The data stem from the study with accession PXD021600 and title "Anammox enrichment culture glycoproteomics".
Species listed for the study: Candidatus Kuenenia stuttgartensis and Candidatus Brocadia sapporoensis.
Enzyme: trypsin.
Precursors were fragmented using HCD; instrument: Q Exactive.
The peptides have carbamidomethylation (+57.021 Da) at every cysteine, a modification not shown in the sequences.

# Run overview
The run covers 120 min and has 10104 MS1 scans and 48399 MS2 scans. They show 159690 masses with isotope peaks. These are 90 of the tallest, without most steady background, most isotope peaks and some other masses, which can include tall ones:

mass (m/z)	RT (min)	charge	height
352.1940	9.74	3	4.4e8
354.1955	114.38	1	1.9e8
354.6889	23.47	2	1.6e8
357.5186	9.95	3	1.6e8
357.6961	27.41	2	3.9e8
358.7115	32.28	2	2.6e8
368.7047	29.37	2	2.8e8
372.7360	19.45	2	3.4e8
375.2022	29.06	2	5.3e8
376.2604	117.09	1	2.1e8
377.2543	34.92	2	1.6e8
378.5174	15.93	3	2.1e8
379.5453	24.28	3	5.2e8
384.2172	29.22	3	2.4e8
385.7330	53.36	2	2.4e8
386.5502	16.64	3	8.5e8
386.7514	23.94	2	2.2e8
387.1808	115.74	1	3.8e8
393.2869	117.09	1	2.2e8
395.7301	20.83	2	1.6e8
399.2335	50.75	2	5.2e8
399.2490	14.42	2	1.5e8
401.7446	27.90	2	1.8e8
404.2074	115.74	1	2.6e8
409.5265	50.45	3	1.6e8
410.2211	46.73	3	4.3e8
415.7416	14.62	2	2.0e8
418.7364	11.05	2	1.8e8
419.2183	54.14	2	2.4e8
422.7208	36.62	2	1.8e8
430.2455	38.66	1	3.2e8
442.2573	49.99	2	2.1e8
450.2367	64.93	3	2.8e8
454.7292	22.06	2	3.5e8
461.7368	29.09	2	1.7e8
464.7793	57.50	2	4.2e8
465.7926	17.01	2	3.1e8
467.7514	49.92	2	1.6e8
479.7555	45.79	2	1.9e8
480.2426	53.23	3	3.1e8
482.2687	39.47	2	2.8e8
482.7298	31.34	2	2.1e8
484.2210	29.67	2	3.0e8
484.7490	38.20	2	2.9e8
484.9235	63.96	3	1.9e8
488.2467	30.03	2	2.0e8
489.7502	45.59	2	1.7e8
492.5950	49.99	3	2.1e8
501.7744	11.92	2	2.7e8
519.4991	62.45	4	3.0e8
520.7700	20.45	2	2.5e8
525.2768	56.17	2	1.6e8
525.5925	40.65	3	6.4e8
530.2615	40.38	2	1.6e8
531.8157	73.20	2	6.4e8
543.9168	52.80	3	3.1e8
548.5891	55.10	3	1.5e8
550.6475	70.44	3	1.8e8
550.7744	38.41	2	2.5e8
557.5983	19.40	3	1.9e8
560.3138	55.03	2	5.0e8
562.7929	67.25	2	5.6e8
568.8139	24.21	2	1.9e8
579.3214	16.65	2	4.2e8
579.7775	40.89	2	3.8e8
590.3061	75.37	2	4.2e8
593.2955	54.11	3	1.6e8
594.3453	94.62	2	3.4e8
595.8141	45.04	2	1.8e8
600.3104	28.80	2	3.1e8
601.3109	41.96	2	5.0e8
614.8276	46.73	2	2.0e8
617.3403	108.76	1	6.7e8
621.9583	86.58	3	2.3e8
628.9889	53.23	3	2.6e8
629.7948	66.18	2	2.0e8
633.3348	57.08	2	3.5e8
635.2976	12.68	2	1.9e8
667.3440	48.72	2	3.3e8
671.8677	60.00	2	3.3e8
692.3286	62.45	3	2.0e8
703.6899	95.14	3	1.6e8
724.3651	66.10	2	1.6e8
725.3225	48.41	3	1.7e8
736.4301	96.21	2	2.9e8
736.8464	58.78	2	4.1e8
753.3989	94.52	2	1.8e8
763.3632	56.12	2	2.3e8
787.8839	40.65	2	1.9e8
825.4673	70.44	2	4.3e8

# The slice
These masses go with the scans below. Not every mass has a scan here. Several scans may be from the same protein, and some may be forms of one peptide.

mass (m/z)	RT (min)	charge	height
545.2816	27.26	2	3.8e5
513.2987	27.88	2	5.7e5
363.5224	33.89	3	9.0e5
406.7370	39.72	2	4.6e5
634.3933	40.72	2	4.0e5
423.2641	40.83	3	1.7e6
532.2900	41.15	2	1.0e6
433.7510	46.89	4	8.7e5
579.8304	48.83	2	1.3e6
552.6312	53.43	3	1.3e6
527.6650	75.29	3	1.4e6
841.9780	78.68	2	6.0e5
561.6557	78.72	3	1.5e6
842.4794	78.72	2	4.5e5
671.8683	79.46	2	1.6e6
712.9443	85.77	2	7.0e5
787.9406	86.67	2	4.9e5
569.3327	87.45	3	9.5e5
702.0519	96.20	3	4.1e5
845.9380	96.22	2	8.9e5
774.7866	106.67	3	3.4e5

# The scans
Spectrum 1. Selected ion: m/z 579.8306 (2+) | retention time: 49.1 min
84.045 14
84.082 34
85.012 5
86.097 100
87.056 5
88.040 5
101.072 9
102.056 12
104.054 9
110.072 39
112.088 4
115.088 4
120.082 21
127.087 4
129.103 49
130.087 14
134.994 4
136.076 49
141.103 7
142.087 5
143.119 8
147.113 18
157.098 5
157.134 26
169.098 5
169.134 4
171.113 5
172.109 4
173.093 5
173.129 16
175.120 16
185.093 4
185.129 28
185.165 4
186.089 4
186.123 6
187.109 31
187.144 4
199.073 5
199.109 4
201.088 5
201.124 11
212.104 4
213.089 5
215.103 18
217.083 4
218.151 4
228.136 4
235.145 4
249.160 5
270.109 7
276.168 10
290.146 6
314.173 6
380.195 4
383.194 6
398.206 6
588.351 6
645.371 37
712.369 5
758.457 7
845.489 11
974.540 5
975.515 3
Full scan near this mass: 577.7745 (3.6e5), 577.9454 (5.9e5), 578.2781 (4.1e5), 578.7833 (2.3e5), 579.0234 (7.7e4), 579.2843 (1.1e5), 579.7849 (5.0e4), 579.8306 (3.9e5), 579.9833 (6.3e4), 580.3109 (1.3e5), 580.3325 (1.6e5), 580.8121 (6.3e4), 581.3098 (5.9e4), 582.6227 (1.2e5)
Peak labels: none made
Peptide call: unknown

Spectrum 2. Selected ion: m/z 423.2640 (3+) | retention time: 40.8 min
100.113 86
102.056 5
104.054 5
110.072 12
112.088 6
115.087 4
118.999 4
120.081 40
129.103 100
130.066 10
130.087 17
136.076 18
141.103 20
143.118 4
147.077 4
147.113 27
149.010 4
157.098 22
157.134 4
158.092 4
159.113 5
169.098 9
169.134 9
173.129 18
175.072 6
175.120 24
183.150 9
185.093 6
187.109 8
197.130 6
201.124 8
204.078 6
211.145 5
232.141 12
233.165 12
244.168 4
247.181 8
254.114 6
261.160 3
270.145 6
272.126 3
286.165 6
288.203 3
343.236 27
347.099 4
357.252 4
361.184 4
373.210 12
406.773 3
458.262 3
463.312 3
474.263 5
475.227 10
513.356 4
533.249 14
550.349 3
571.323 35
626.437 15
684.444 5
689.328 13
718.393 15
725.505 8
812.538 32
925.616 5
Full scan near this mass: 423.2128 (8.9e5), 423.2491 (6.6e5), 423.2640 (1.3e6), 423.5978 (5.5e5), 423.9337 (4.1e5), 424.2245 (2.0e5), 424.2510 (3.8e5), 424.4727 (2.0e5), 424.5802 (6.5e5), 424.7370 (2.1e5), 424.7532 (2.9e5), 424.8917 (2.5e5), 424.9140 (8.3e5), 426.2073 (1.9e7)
Peak labels: y1 (147.113) | y3 (357.252) | y4 (513.356) | y5 (626.437) | y6 (725.505) | y7 (812.538) | y7++ (406.773) | y8 (925.616) | y8++ (463.312) | y10++ (550.349) | b2 (169.098) | y1-H2O (129.103) | y1-NH3 (130.087) | a2 (141.103) | immonium R-NH3 (112.088)
Peptide call: APSSISVIRPLK 99%
Protein: Cell shape-determining protein MreB (mreB, Q1PZZ1, Kuenenia stuttgartiensis)

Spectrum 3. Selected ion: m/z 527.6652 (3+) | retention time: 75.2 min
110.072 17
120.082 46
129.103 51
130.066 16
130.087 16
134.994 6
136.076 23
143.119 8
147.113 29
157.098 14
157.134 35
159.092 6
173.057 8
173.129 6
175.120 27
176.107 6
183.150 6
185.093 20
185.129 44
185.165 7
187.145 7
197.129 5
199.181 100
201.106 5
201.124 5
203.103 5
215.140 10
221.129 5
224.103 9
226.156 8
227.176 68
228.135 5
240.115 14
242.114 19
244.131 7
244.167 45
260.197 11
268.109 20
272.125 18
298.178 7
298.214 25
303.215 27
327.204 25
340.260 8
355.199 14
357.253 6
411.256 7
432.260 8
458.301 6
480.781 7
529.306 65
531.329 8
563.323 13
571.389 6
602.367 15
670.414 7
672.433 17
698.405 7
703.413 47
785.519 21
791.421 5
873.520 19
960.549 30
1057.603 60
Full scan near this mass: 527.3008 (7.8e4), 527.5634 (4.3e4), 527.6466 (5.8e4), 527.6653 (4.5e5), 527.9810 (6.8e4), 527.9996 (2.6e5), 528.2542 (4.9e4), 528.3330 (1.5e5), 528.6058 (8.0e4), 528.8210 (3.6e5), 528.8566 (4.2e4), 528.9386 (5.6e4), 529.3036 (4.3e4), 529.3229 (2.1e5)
Peak labels: y1 (175.120) | y2 (303.215) | y3 (432.260) | y4 (531.329) | y5 (602.367) | y6 (703.413) | y8 (873.520) | y9 (960.549) | y9++ (480.781) | y10 (1057.603) | y10++ (529.306) | b2 (227.176) | b3 (340.260) | a2 (199.181) | int. PS-CO (157.098) | int. IA-CO (157.134) | int. PS (185.093) | int. IA (185.129) | int. IT-CO (187.145) | int. IT-H2O (197.129) | int. IT (215.140) | int. PSG-H2O (224.103) | int. PSG (242.114) | int. IPS (298.178) | int. LIA (298.214) | int. IPSG (355.199)
Peptide call: ILIAIPSGITAVEKR 99%
Protein: Cell shape-determining protein MreB (mreB, Q1PZZ1, Kuenenia stuttgartiensis)

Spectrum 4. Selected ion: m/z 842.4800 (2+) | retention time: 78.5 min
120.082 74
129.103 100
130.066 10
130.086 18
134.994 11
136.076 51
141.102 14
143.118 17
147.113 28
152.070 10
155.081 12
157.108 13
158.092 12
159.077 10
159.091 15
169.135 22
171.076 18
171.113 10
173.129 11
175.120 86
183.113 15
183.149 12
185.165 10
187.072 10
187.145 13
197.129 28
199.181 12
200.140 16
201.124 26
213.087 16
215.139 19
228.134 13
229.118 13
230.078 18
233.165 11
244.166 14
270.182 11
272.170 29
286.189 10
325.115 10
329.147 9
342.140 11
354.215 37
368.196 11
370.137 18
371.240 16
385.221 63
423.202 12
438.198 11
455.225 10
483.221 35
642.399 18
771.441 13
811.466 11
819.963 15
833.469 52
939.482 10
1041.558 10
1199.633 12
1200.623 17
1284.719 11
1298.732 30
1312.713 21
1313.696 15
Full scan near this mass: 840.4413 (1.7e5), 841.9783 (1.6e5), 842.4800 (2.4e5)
Peak labels: y1 (175.120) | y3 (371.240) | y6 (642.399) | y7 (771.441) | y12 (1298.732) | b3 (385.221) | b9 (1041.558) | b11 (1199.633) | b12 (1312.713) | y1-H2O (157.108) | y1-NH3 (158.092) | y3-NH3 (354.215) | b3-NH3 (368.196) | a12 (1284.719) | p-NH3++ (833.469)
Peptide call: RLDTLLAEETGLPVR via the M+1 peak 90%
Protein: Cell shape-determining protein MreB (mreB, Q1PZZ1, Kuenenia stuttgartiensis)

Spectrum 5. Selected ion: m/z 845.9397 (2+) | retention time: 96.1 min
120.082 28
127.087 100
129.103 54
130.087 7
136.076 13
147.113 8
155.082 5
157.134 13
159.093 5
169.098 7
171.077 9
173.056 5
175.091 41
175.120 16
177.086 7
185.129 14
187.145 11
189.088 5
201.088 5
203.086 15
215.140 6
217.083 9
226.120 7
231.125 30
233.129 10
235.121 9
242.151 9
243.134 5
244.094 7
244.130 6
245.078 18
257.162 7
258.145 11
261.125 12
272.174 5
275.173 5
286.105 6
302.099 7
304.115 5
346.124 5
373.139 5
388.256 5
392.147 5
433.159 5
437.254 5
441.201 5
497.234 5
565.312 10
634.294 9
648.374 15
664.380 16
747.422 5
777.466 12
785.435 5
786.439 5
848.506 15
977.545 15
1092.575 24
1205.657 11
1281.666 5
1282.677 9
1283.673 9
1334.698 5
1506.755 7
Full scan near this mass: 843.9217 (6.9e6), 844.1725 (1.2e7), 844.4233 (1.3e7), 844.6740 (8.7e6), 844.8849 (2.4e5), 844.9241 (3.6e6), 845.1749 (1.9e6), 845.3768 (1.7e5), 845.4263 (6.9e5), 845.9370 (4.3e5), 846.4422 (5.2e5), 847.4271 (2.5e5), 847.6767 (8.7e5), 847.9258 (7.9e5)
Peak labels: y1 (175.120) | y3 (437.254) | y4 (565.312) | y5 (664.380) | y6 (777.466) | y7 (848.506) | y8 (977.545) | y9 (1092.575) | y10 (1205.657) | y11 (1334.698) | y13 (1506.755) | b2 (185.129) | b3 (242.151) | y2-NH3 (257.162) | a2 (157.134) | int. AGD (244.094) | int. GDE (302.099) | int. AGDE (373.139) | immonium Y (136.076)
Peptide call: IAGDELDEAIVQYVR 99%
Protein: Cell shape-determining protein MreB (mreB, Q1PZZ1, Kuenenia stuttgartiensis)

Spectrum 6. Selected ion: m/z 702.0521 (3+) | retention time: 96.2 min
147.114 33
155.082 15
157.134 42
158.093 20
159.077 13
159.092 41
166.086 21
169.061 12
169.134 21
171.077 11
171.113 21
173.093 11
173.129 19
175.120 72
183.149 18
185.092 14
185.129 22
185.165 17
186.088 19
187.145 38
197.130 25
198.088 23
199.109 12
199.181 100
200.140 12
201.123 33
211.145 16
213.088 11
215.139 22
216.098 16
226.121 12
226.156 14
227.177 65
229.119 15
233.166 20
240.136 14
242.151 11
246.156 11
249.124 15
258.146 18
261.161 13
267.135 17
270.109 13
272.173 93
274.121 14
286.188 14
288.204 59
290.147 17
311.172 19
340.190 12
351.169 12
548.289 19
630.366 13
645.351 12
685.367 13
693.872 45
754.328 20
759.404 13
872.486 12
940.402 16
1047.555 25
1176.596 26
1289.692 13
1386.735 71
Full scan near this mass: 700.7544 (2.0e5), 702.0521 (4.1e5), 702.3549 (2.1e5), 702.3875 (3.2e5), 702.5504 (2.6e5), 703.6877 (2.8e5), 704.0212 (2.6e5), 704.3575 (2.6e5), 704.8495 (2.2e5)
Peak labels: y1 (175.120) | y4 (548.289) | y8 (1047.555) | y9 (1176.596) | y10 (1289.692) | y10++ (645.351) | y11 (1386.735) | y11++ (693.872) | b2 (227.177) | y1-NH3 (158.093) | a2 (199.181) | int. GSA-H2O (198.088) | int. GSA (216.098) | int. IGS-H2O (240.136) | int. IGS (258.146) | int. PLE (340.190)
Peptide call: ILIGSAYPLEEELKME(me)VR 25%
Protein: Cell shape-determining protein MreB (mreB, Q1PZZ1, Kuenenia stuttgartiensis), if the peptide is right

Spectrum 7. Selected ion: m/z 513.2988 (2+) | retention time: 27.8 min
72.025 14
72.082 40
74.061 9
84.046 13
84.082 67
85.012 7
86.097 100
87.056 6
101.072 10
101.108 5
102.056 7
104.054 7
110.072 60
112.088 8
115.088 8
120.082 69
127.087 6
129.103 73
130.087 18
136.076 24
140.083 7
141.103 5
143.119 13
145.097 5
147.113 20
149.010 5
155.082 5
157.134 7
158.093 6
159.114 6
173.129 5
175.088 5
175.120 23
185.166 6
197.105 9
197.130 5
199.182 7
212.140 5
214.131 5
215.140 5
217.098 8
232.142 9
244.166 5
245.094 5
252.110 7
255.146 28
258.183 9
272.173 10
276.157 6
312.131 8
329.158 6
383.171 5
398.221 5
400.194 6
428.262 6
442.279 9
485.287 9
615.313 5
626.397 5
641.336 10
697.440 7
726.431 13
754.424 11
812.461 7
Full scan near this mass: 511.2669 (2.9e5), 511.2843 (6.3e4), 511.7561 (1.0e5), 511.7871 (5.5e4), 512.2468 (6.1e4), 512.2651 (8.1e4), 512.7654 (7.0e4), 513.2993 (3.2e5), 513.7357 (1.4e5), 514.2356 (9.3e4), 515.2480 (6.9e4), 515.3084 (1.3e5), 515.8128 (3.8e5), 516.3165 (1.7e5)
Peak labels: y1 (175.120) | y2 (272.173) | y4 (442.279) | y6 (626.397) | y7 (697.440) | y8 (812.461) | b2 (214.131) | b3 (329.158) | b4 (400.194) | b7 (641.336) | b8 (754.424) | y1-NH3 (158.093) | y2-NH3 (255.146) | y8-NH3++ (398.221) | b2-NH3 (197.105) | b3-NH3 (312.131) | b4-NH3 (383.171) | a8 (726.431) | immonium L/I (86.097) | immonium R-NH3 (112.088)
Peptide call: GRDAIAGLPR 99%
Protein: Cell shape-determining protein MreB (mreB, Q1PZZ1, Kuenenia stuttgartiensis)

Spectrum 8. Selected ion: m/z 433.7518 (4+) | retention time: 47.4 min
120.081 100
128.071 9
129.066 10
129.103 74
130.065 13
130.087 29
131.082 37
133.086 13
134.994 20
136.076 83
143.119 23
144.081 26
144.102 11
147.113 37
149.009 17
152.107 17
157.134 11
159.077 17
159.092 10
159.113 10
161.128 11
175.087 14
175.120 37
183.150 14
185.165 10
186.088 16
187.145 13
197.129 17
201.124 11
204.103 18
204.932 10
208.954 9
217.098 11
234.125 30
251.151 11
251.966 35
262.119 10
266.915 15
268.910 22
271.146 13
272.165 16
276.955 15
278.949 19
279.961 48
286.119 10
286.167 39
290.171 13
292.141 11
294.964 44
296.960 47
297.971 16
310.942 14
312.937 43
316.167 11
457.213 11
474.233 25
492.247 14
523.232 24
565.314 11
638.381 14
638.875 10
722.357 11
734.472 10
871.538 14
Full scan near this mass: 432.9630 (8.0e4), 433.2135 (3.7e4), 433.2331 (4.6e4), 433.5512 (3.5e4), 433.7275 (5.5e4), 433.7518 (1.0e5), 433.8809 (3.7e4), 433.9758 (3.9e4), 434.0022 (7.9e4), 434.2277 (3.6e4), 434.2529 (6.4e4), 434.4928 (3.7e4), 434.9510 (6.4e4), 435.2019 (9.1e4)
Peak labels: y1 (175.120) | y6 (734.472) | y7 (871.538) | y11++ (638.381) | b2 (159.077) | a2 (131.082)
Peptide call: SAGAGLPGHIHLHIVPR 60%
Protein: Putative bis(5'-nucleosyl)-tetraphosphatase (Asymmetrical) (KsCSTR_22280, Q1Q3B4, Kuenenia stuttgartiensis), if the peptide is right

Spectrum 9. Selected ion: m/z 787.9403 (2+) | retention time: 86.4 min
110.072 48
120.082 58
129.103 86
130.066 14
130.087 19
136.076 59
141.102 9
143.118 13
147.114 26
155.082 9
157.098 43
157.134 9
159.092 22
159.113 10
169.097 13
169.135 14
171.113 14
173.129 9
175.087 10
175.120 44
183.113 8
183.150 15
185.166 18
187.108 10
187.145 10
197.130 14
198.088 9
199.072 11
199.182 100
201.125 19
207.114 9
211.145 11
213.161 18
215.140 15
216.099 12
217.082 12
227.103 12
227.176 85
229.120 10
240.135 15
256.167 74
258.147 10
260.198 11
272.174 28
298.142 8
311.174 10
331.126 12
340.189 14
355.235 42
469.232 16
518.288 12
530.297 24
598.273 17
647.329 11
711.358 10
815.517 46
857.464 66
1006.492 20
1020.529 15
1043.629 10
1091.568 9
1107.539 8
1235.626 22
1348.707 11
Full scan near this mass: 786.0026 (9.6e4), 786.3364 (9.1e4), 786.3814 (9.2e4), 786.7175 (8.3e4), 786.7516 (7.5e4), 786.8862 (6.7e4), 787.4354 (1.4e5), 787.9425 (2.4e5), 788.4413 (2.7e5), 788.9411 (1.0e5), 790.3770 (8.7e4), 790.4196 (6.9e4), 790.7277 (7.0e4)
Peak labels: y1 (147.114) | y2 (260.198) | y4 (518.288) | y5 (647.329) | y7 (857.464) | y8 (1020.529) | y9 (1091.568) | y11 (1235.626) | y12 (1348.707) | b2 (227.176) | y1-H2O (129.103) | y1-NH3 (130.087) | a2 (199.182) | int. GSA-H2O (198.088) | int. GSA (216.099) | int. IGS-H2O (240.135) | int. IGS (258.147) | int. PLE (340.189) | int. PLEE (469.232) | int. PLEEE (598.273) | int. PLEEEL (711.358) | immonium Y (136.076)
Peptide call: ILIGSAYPLEEELK 99%
Protein: Cell shape-determining protein MreB (mreB, Q1PZZ1, Kuenenia stuttgartiensis)

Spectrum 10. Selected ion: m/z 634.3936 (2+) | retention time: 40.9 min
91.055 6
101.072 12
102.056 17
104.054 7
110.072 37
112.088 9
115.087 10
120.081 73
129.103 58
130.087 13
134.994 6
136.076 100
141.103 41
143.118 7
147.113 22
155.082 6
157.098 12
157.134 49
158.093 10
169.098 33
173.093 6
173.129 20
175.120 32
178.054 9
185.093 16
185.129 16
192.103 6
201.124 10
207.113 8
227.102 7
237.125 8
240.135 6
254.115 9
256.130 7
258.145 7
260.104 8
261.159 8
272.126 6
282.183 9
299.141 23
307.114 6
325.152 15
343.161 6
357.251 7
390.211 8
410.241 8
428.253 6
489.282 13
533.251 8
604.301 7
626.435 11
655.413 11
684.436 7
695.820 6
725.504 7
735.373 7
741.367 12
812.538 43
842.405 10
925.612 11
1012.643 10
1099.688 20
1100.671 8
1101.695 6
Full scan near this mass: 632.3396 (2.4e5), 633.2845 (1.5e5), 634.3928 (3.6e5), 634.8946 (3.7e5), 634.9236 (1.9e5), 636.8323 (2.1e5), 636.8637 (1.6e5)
The same neutral mass as scan 2, at another charge and at about the same time. Recurring here: scan 2's b2, y1, y3, y5, y6, y7 and y8.
Peak labels: y1 (147.113) | y3 (357.251) | y5 (626.435) | y6 (725.504) | y7 (812.538) | y8 (925.612) | y9 (1012.643) | y10 (1099.688) | b2 (169.098) | b3 (256.130) | b4 (343.161) | y1-H2O (129.103) | y1-NH3 (130.087) | b4-H2O (325.152) | a2 (141.103) | int. PSS-H2O (254.115) | int. PSS (272.126) | immonium R-NH3 (112.088)
Peptide call: APSSISVIRPLK 99%
Protein: Cell shape-determining protein MreB (mreB, Q1PZZ1, Kuenenia stuttgartiensis)

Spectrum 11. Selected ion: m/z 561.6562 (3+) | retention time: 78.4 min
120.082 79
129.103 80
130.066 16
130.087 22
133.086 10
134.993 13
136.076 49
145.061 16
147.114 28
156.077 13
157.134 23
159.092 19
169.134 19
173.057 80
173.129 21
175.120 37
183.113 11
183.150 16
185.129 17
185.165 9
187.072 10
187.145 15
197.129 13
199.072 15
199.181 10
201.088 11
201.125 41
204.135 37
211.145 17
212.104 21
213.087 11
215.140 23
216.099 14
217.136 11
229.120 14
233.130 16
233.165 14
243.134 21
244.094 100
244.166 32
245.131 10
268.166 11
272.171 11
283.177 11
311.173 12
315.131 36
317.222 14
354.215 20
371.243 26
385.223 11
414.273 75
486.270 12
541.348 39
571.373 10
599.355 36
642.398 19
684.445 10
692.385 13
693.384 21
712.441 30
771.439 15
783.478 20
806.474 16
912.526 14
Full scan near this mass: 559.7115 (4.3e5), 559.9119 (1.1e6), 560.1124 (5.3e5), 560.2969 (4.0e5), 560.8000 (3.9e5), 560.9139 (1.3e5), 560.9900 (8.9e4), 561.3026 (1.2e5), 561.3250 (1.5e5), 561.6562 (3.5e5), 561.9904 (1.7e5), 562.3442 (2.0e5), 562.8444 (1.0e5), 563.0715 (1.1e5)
Peak labels: y1 (175.120) | y3 (371.243) | y5 (541.348) | y6 (642.398) | y7 (771.439) | b3 (385.223) | b4 (486.270) | b5 (599.355) | b6 (712.441) | b7 (783.478) | b8 (912.526) | y3-NH3 (354.215) | a6 (684.445)
Peptide call: RLDTLLAEETGLPVR 99%
Protein: Cell shape-determining protein MreB (mreB, Q1PZZ1, Kuenenia stuttgartiensis)
Further peaks fit a co-eluting peptide: DGAALMFPLGK (2+), giving y1 (147.114) | b2 (173.057) | y2 (204.135) | b3 (244.094) | b4 (315.131) | y3 (317.222) | y4 (414.273) | y6 (692.385)

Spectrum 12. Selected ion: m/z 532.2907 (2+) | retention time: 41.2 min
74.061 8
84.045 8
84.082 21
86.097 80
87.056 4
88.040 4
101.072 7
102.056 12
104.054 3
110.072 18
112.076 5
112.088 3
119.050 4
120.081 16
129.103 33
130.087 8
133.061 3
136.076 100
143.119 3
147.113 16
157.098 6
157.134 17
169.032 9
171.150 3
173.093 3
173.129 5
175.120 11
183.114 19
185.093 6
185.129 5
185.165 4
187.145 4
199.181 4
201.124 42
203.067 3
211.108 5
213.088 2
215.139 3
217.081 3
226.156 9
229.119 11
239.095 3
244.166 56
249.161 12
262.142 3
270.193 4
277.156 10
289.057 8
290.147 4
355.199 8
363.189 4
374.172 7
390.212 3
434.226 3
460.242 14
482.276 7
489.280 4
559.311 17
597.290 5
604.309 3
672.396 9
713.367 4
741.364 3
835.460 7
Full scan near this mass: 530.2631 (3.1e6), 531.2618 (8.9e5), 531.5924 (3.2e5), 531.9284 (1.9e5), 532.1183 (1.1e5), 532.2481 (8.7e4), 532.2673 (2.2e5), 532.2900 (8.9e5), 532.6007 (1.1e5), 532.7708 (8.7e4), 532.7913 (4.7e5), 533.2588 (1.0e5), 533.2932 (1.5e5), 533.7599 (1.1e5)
Peak labels: y1 (147.113) | y2 (244.166) | y4 (460.242) | y5 (559.311) | y6 (672.396) | y7 (835.460) | b2 (229.119) | y1-H2O (129.103) | y1-NH3 (130.087) | y2-H2O (226.156) | y3-H2O (355.199) | b2-H2O (211.108) | b3-H2O (374.172) | a1 (102.056) | a2 (201.124) | int. SE (217.081) | int. YL-CO (249.161) | int. YL (277.156) | immonium E-H2O (84.045) | immonium K-NH3 (84.082) | immonium L/I (86.097) | immonium Y (136.076)
Peptide call: EVYLVSEPK 99%
Protein: Cell shape-determining protein MreB (mreB, Q1PZZ1, Kuenenia stuttgartiensis)

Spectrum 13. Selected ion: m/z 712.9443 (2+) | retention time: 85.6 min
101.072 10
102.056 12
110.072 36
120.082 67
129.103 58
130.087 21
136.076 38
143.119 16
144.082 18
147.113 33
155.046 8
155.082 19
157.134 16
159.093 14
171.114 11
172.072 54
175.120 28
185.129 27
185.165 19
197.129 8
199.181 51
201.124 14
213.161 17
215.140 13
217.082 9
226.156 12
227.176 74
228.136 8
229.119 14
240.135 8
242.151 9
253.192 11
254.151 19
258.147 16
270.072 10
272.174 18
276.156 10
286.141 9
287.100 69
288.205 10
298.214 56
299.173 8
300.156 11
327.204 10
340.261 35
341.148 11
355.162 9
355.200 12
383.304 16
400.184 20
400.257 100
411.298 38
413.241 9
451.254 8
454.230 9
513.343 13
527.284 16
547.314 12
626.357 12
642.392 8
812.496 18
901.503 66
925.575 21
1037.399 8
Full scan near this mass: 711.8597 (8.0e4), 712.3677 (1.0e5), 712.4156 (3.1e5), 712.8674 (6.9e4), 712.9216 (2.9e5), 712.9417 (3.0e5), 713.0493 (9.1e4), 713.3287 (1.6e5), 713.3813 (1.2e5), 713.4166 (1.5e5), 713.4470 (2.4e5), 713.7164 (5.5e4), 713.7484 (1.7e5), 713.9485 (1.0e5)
Relative to scan 3, the neutral mass is about 156.10 Da lighter. Recurring here: that scan's b2 and b3. Shifted by that mass, divided by the ion's charge: that scan's y2 to 147.113 (y1 here), y3 to 276.156 (y2 here), y6 to 547.314 (y5 here), y10 to 901.503 (y9 here), y10++ to 451.254 (y9++ here).
Peak labels: y1 (147.113) | y2 (276.156) | y5 (547.314) | y9 (901.503) | y9++ (451.254) | b2 (227.176) | b3 (340.261) | b4 (411.298) | y1-H2O (129.103) | y1-NH3 (130.087) | y2-H2O (258.147) | a2 (199.181) | a4 (383.304) | int. LIA (298.214) | int. AVE (300.156) | int. IPSG (355.200) | int. PSGITA (527.284) | immonium E (102.056)
Peptide call: ILIAIPSGITAVEK 99%
Protein: Cell shape-determining protein MreB (mreB, Q1PZZ1, Kuenenia stuttgartiensis)
Further peaks fit a co-eluting peptide: NGDLVLVAELPGVK (2+), giving b2 (172.072) | b3 (287.100) | b4 (400.184) | y4 (400.257) | y5 (513.343) | y8 (812.496) | y9 (925.575)

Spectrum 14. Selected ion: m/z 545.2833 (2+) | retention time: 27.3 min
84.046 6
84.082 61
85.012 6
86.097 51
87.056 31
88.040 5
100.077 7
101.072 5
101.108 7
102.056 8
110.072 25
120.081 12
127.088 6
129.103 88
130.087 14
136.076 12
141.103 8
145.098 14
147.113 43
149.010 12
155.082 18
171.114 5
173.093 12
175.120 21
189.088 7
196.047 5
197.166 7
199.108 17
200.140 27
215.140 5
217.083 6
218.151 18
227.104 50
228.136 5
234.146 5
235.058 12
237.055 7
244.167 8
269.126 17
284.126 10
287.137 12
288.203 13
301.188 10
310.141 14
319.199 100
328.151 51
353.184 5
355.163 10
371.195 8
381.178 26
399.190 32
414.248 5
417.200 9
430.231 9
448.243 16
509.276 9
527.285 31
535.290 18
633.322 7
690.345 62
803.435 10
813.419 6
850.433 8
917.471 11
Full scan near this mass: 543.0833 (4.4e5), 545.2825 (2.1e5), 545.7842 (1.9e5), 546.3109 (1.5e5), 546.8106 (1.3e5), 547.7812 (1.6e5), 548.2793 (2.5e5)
Peak labels: y1 (175.120) | y2 (288.203) | y5 (633.322) | y6 (690.345) | y7 (803.435) | y8 (917.471) | b2 (173.093) | b3 (287.137) | b2-H2O (155.082) | b3-H2O (269.126) | a2 (145.098) | immonium E-H2O (84.046) | immonium L/I (86.097) | immonium N (87.056) | immonium E (102.056)
Peptide call: ATNIGSEEIR 99%
Protein: Cell shape-determining protein MreB (mreB, Q1PZZ1, Kuenenia stuttgartiensis)

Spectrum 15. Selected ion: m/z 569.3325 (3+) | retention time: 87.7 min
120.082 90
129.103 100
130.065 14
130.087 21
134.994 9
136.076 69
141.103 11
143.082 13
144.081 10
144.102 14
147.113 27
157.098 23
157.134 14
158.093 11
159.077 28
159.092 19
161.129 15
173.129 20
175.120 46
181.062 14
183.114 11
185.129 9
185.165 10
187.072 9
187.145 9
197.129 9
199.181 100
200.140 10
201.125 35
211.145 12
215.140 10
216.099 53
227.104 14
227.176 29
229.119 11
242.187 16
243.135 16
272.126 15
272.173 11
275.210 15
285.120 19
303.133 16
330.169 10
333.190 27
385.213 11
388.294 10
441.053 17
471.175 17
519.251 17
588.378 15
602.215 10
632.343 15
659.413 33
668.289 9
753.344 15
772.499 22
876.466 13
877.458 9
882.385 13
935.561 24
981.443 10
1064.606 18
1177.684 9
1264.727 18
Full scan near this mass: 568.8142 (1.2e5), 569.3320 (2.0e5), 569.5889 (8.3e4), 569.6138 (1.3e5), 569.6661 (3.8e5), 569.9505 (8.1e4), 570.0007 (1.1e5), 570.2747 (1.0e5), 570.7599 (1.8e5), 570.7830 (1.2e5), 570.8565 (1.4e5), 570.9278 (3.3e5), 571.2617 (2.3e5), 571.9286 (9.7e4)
Peak labels: y1 (147.113) | y2 (275.210) | y3 (388.294) | y5 (588.378) | y6 (659.413) | y7 (772.499) | y8 (935.561) | y9 (1064.606) | y10 (1177.684) | y11 (1264.727) | b2 (227.176) | y1-H2O (129.103) | y1-NH3 (130.087) | a2 (199.181) | int. AAE (272.126) | int. SQS-H2O (285.120) | int. SQS (303.133) | int. SLE (330.169) | int. IAAE (385.213) | immonium Y (136.076)
Peptide call: IISQSLEYIAAELKK 99%
Protein: Putative bis(5'-nucleosyl)-tetraphosphatase (Asymmetrical) (KsCSTR_22280, Q1Q3B4, Kuenenia stuttgartiensis)

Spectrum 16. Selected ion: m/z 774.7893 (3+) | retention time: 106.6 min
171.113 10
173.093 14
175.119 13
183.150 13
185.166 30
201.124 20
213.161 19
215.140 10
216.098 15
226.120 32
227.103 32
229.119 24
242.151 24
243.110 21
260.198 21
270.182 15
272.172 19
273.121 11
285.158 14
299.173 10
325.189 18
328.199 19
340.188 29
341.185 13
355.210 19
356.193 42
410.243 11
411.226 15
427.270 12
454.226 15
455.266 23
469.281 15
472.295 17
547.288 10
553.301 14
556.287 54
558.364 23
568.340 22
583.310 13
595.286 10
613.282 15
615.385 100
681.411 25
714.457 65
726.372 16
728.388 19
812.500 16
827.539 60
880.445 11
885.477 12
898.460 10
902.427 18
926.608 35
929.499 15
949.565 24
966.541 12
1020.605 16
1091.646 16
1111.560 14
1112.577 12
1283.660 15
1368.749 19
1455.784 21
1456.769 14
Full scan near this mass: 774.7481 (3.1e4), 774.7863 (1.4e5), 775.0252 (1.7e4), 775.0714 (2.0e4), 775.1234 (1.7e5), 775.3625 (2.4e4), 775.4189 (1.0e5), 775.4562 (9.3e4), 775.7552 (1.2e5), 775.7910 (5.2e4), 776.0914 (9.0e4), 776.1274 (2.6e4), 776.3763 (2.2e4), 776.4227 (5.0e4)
Peak labels: y2 (260.198) | y6 (558.364) | y7 (615.385) | y8 (714.457) | y9 (827.539) | y10 (926.608) | b2 (173.093) | b6 (583.310) | b9 (898.460) | b13 (1283.660) | b9-H2O (880.445) | a3 (242.151) | int. GGGA (243.110) | int. TNG (273.121) | int. NGL (285.158) | int. GGAL (299.173) | int. PEL (340.188) | int. APEL (411.226) | int. PELASD (613.282)
Peptide call: TAPELASDLLTNGLVLVGGGALIK 90%
Protein: Cell shape-determining protein MreB (mreB, Q1PZZ1, Kuenenia stuttgartiensis)
Further peaks fit a co-eluting peptide: GVIQSAAELSGGYAAHNLLSLPR (3+), giving y1 (175.119) | b3 (270.182) | y2 (272.172) | y7 (812.500) | y8 (949.565) | y9 (1020.605) | y13 (1368.749) | y14 (1455.784)

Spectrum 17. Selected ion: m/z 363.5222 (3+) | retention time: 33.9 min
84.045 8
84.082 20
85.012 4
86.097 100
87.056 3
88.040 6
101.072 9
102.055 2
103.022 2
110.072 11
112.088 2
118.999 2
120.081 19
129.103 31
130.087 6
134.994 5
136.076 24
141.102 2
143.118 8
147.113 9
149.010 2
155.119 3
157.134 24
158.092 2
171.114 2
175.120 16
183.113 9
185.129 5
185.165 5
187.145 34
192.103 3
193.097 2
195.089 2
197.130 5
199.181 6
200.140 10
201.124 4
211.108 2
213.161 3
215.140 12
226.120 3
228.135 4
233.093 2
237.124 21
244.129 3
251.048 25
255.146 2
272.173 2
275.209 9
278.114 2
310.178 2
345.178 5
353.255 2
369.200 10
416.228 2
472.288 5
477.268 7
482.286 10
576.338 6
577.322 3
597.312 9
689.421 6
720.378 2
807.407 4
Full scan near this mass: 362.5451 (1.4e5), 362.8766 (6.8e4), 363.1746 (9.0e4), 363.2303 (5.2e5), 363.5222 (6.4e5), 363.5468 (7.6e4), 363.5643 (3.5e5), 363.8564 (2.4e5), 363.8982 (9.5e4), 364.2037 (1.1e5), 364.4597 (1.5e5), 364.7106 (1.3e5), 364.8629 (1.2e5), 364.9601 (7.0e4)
Peak labels: y1 (175.120) | y3 (369.200) | y4 (482.286) | y5 (597.312) | y1-NH3 (158.092) | y7-NH3 (807.407) | a2 (237.124) | immonium L/I (86.097) | immonium N (87.056) | immonium D (88.040) | immonium H (110.072) | immonium R-NH3 (112.088) | immonium Y (136.076)
Peptide call: TYNLDIGHR 99%
Protein: Cell shape-determining protein MreB (mreB, Q1PZZ1, Kuenenia stuttgartiensis)

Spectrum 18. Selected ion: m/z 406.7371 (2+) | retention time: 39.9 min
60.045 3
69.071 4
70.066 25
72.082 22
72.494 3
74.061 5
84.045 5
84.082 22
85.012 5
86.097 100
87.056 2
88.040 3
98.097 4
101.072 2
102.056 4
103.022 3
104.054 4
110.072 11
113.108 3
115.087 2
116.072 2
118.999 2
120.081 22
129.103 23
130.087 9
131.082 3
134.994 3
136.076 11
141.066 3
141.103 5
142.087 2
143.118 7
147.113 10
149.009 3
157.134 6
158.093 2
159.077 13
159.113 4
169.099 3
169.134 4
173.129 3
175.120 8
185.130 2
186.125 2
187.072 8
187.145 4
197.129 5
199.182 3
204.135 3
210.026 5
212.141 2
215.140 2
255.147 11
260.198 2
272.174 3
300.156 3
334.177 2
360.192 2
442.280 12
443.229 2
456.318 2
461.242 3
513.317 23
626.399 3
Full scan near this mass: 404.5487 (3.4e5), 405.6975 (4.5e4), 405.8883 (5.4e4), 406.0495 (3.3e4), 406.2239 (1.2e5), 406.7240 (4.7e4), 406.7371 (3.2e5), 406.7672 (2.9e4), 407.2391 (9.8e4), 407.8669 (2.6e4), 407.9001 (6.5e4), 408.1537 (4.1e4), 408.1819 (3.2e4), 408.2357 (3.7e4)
Against scan 7, this peptide measures about 213.12 Da lighter. Recurring here: scan 7's y1, y2, y4 and y6. Moved by the same mass: scan 7's b4 to 187.072 (b2 here).
Peak labels: y1 (175.120) | y2 (272.174) | y4 (442.280) | y5 (513.317) | y6 (626.399) | b2 (187.072) | b3 (300.156) | y1-NH3 (158.093) | y2-NH3 (255.147) | a1 (88.040) | a2 (159.077) | int. AI-CO (157.134) | int. AI (185.130) | immonium P (70.066) | immonium L/I (86.097)
Peptide call: DAIAGLPR 99%
Protein: Cell shape-determining protein MreB (mreB, Q1PZZ1, Kuenenia stuttgartiensis)

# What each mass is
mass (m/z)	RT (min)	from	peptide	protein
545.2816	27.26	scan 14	ATNIGSEEIR	mreB
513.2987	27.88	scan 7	GRDAIAGLPR	mreB
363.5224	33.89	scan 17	TYNLDIGHR	mreB
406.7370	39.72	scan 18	DAIAGLPR	mreB
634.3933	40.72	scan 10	APSSISVIRPLK	mreB
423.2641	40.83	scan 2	APSSISVIRPLK	mreB
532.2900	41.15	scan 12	EVYLVSEPK	mreB
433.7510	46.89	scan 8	SAGAGLPGHIHLHIVPR (uncertain)	Putative bis(5'-nucleosyl)-tetraphosphatase (Asymmetrical) (Q1Q3B4), if the peptide is right
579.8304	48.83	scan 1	unknown	-
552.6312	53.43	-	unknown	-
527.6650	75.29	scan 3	ILIAIPSGITAVEKR	mreB
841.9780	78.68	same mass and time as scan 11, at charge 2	RLDTLLAEETGLPVR	mreB
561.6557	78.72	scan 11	RLDTLLAEETGLPVR	mreB
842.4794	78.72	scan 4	RLDTLLAEETGLPVR via the M+1 peak	mreB
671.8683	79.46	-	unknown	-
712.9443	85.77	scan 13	ILIAIPSGITAVEK	mreB
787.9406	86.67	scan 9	ILIGSAYPLEEELK	mreB
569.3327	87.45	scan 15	IISQSLEYIAAELKK	Putative bis(5'-nucleosyl)-tetraphosphatase (Asymmetrical) (Q1Q3B4)
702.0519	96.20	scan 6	ILIGSAYPLEEELKME(me)VR (only a guess)	mreB, if the peptide is right
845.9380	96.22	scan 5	IAGDELDEAIVQYVR	mreB
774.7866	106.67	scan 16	TAPELASDLLTNGLVLVGGGALIK	mreB

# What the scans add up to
- Scans 2, 3, 4, 5, 7, 9, 10, 11, 12, 13, 14, 16, 17 and 18: 12 peptides of Cell shape-determining protein MreB (mreB, Q1PZZ1, Kuenenia stuttgartiensis). These scans cover residues 68-79, 111-125, 138-146, 190-204, 206-214, 221-234, 239-258 and 279-317 of its 351 residues. Scan 6 may belong here too.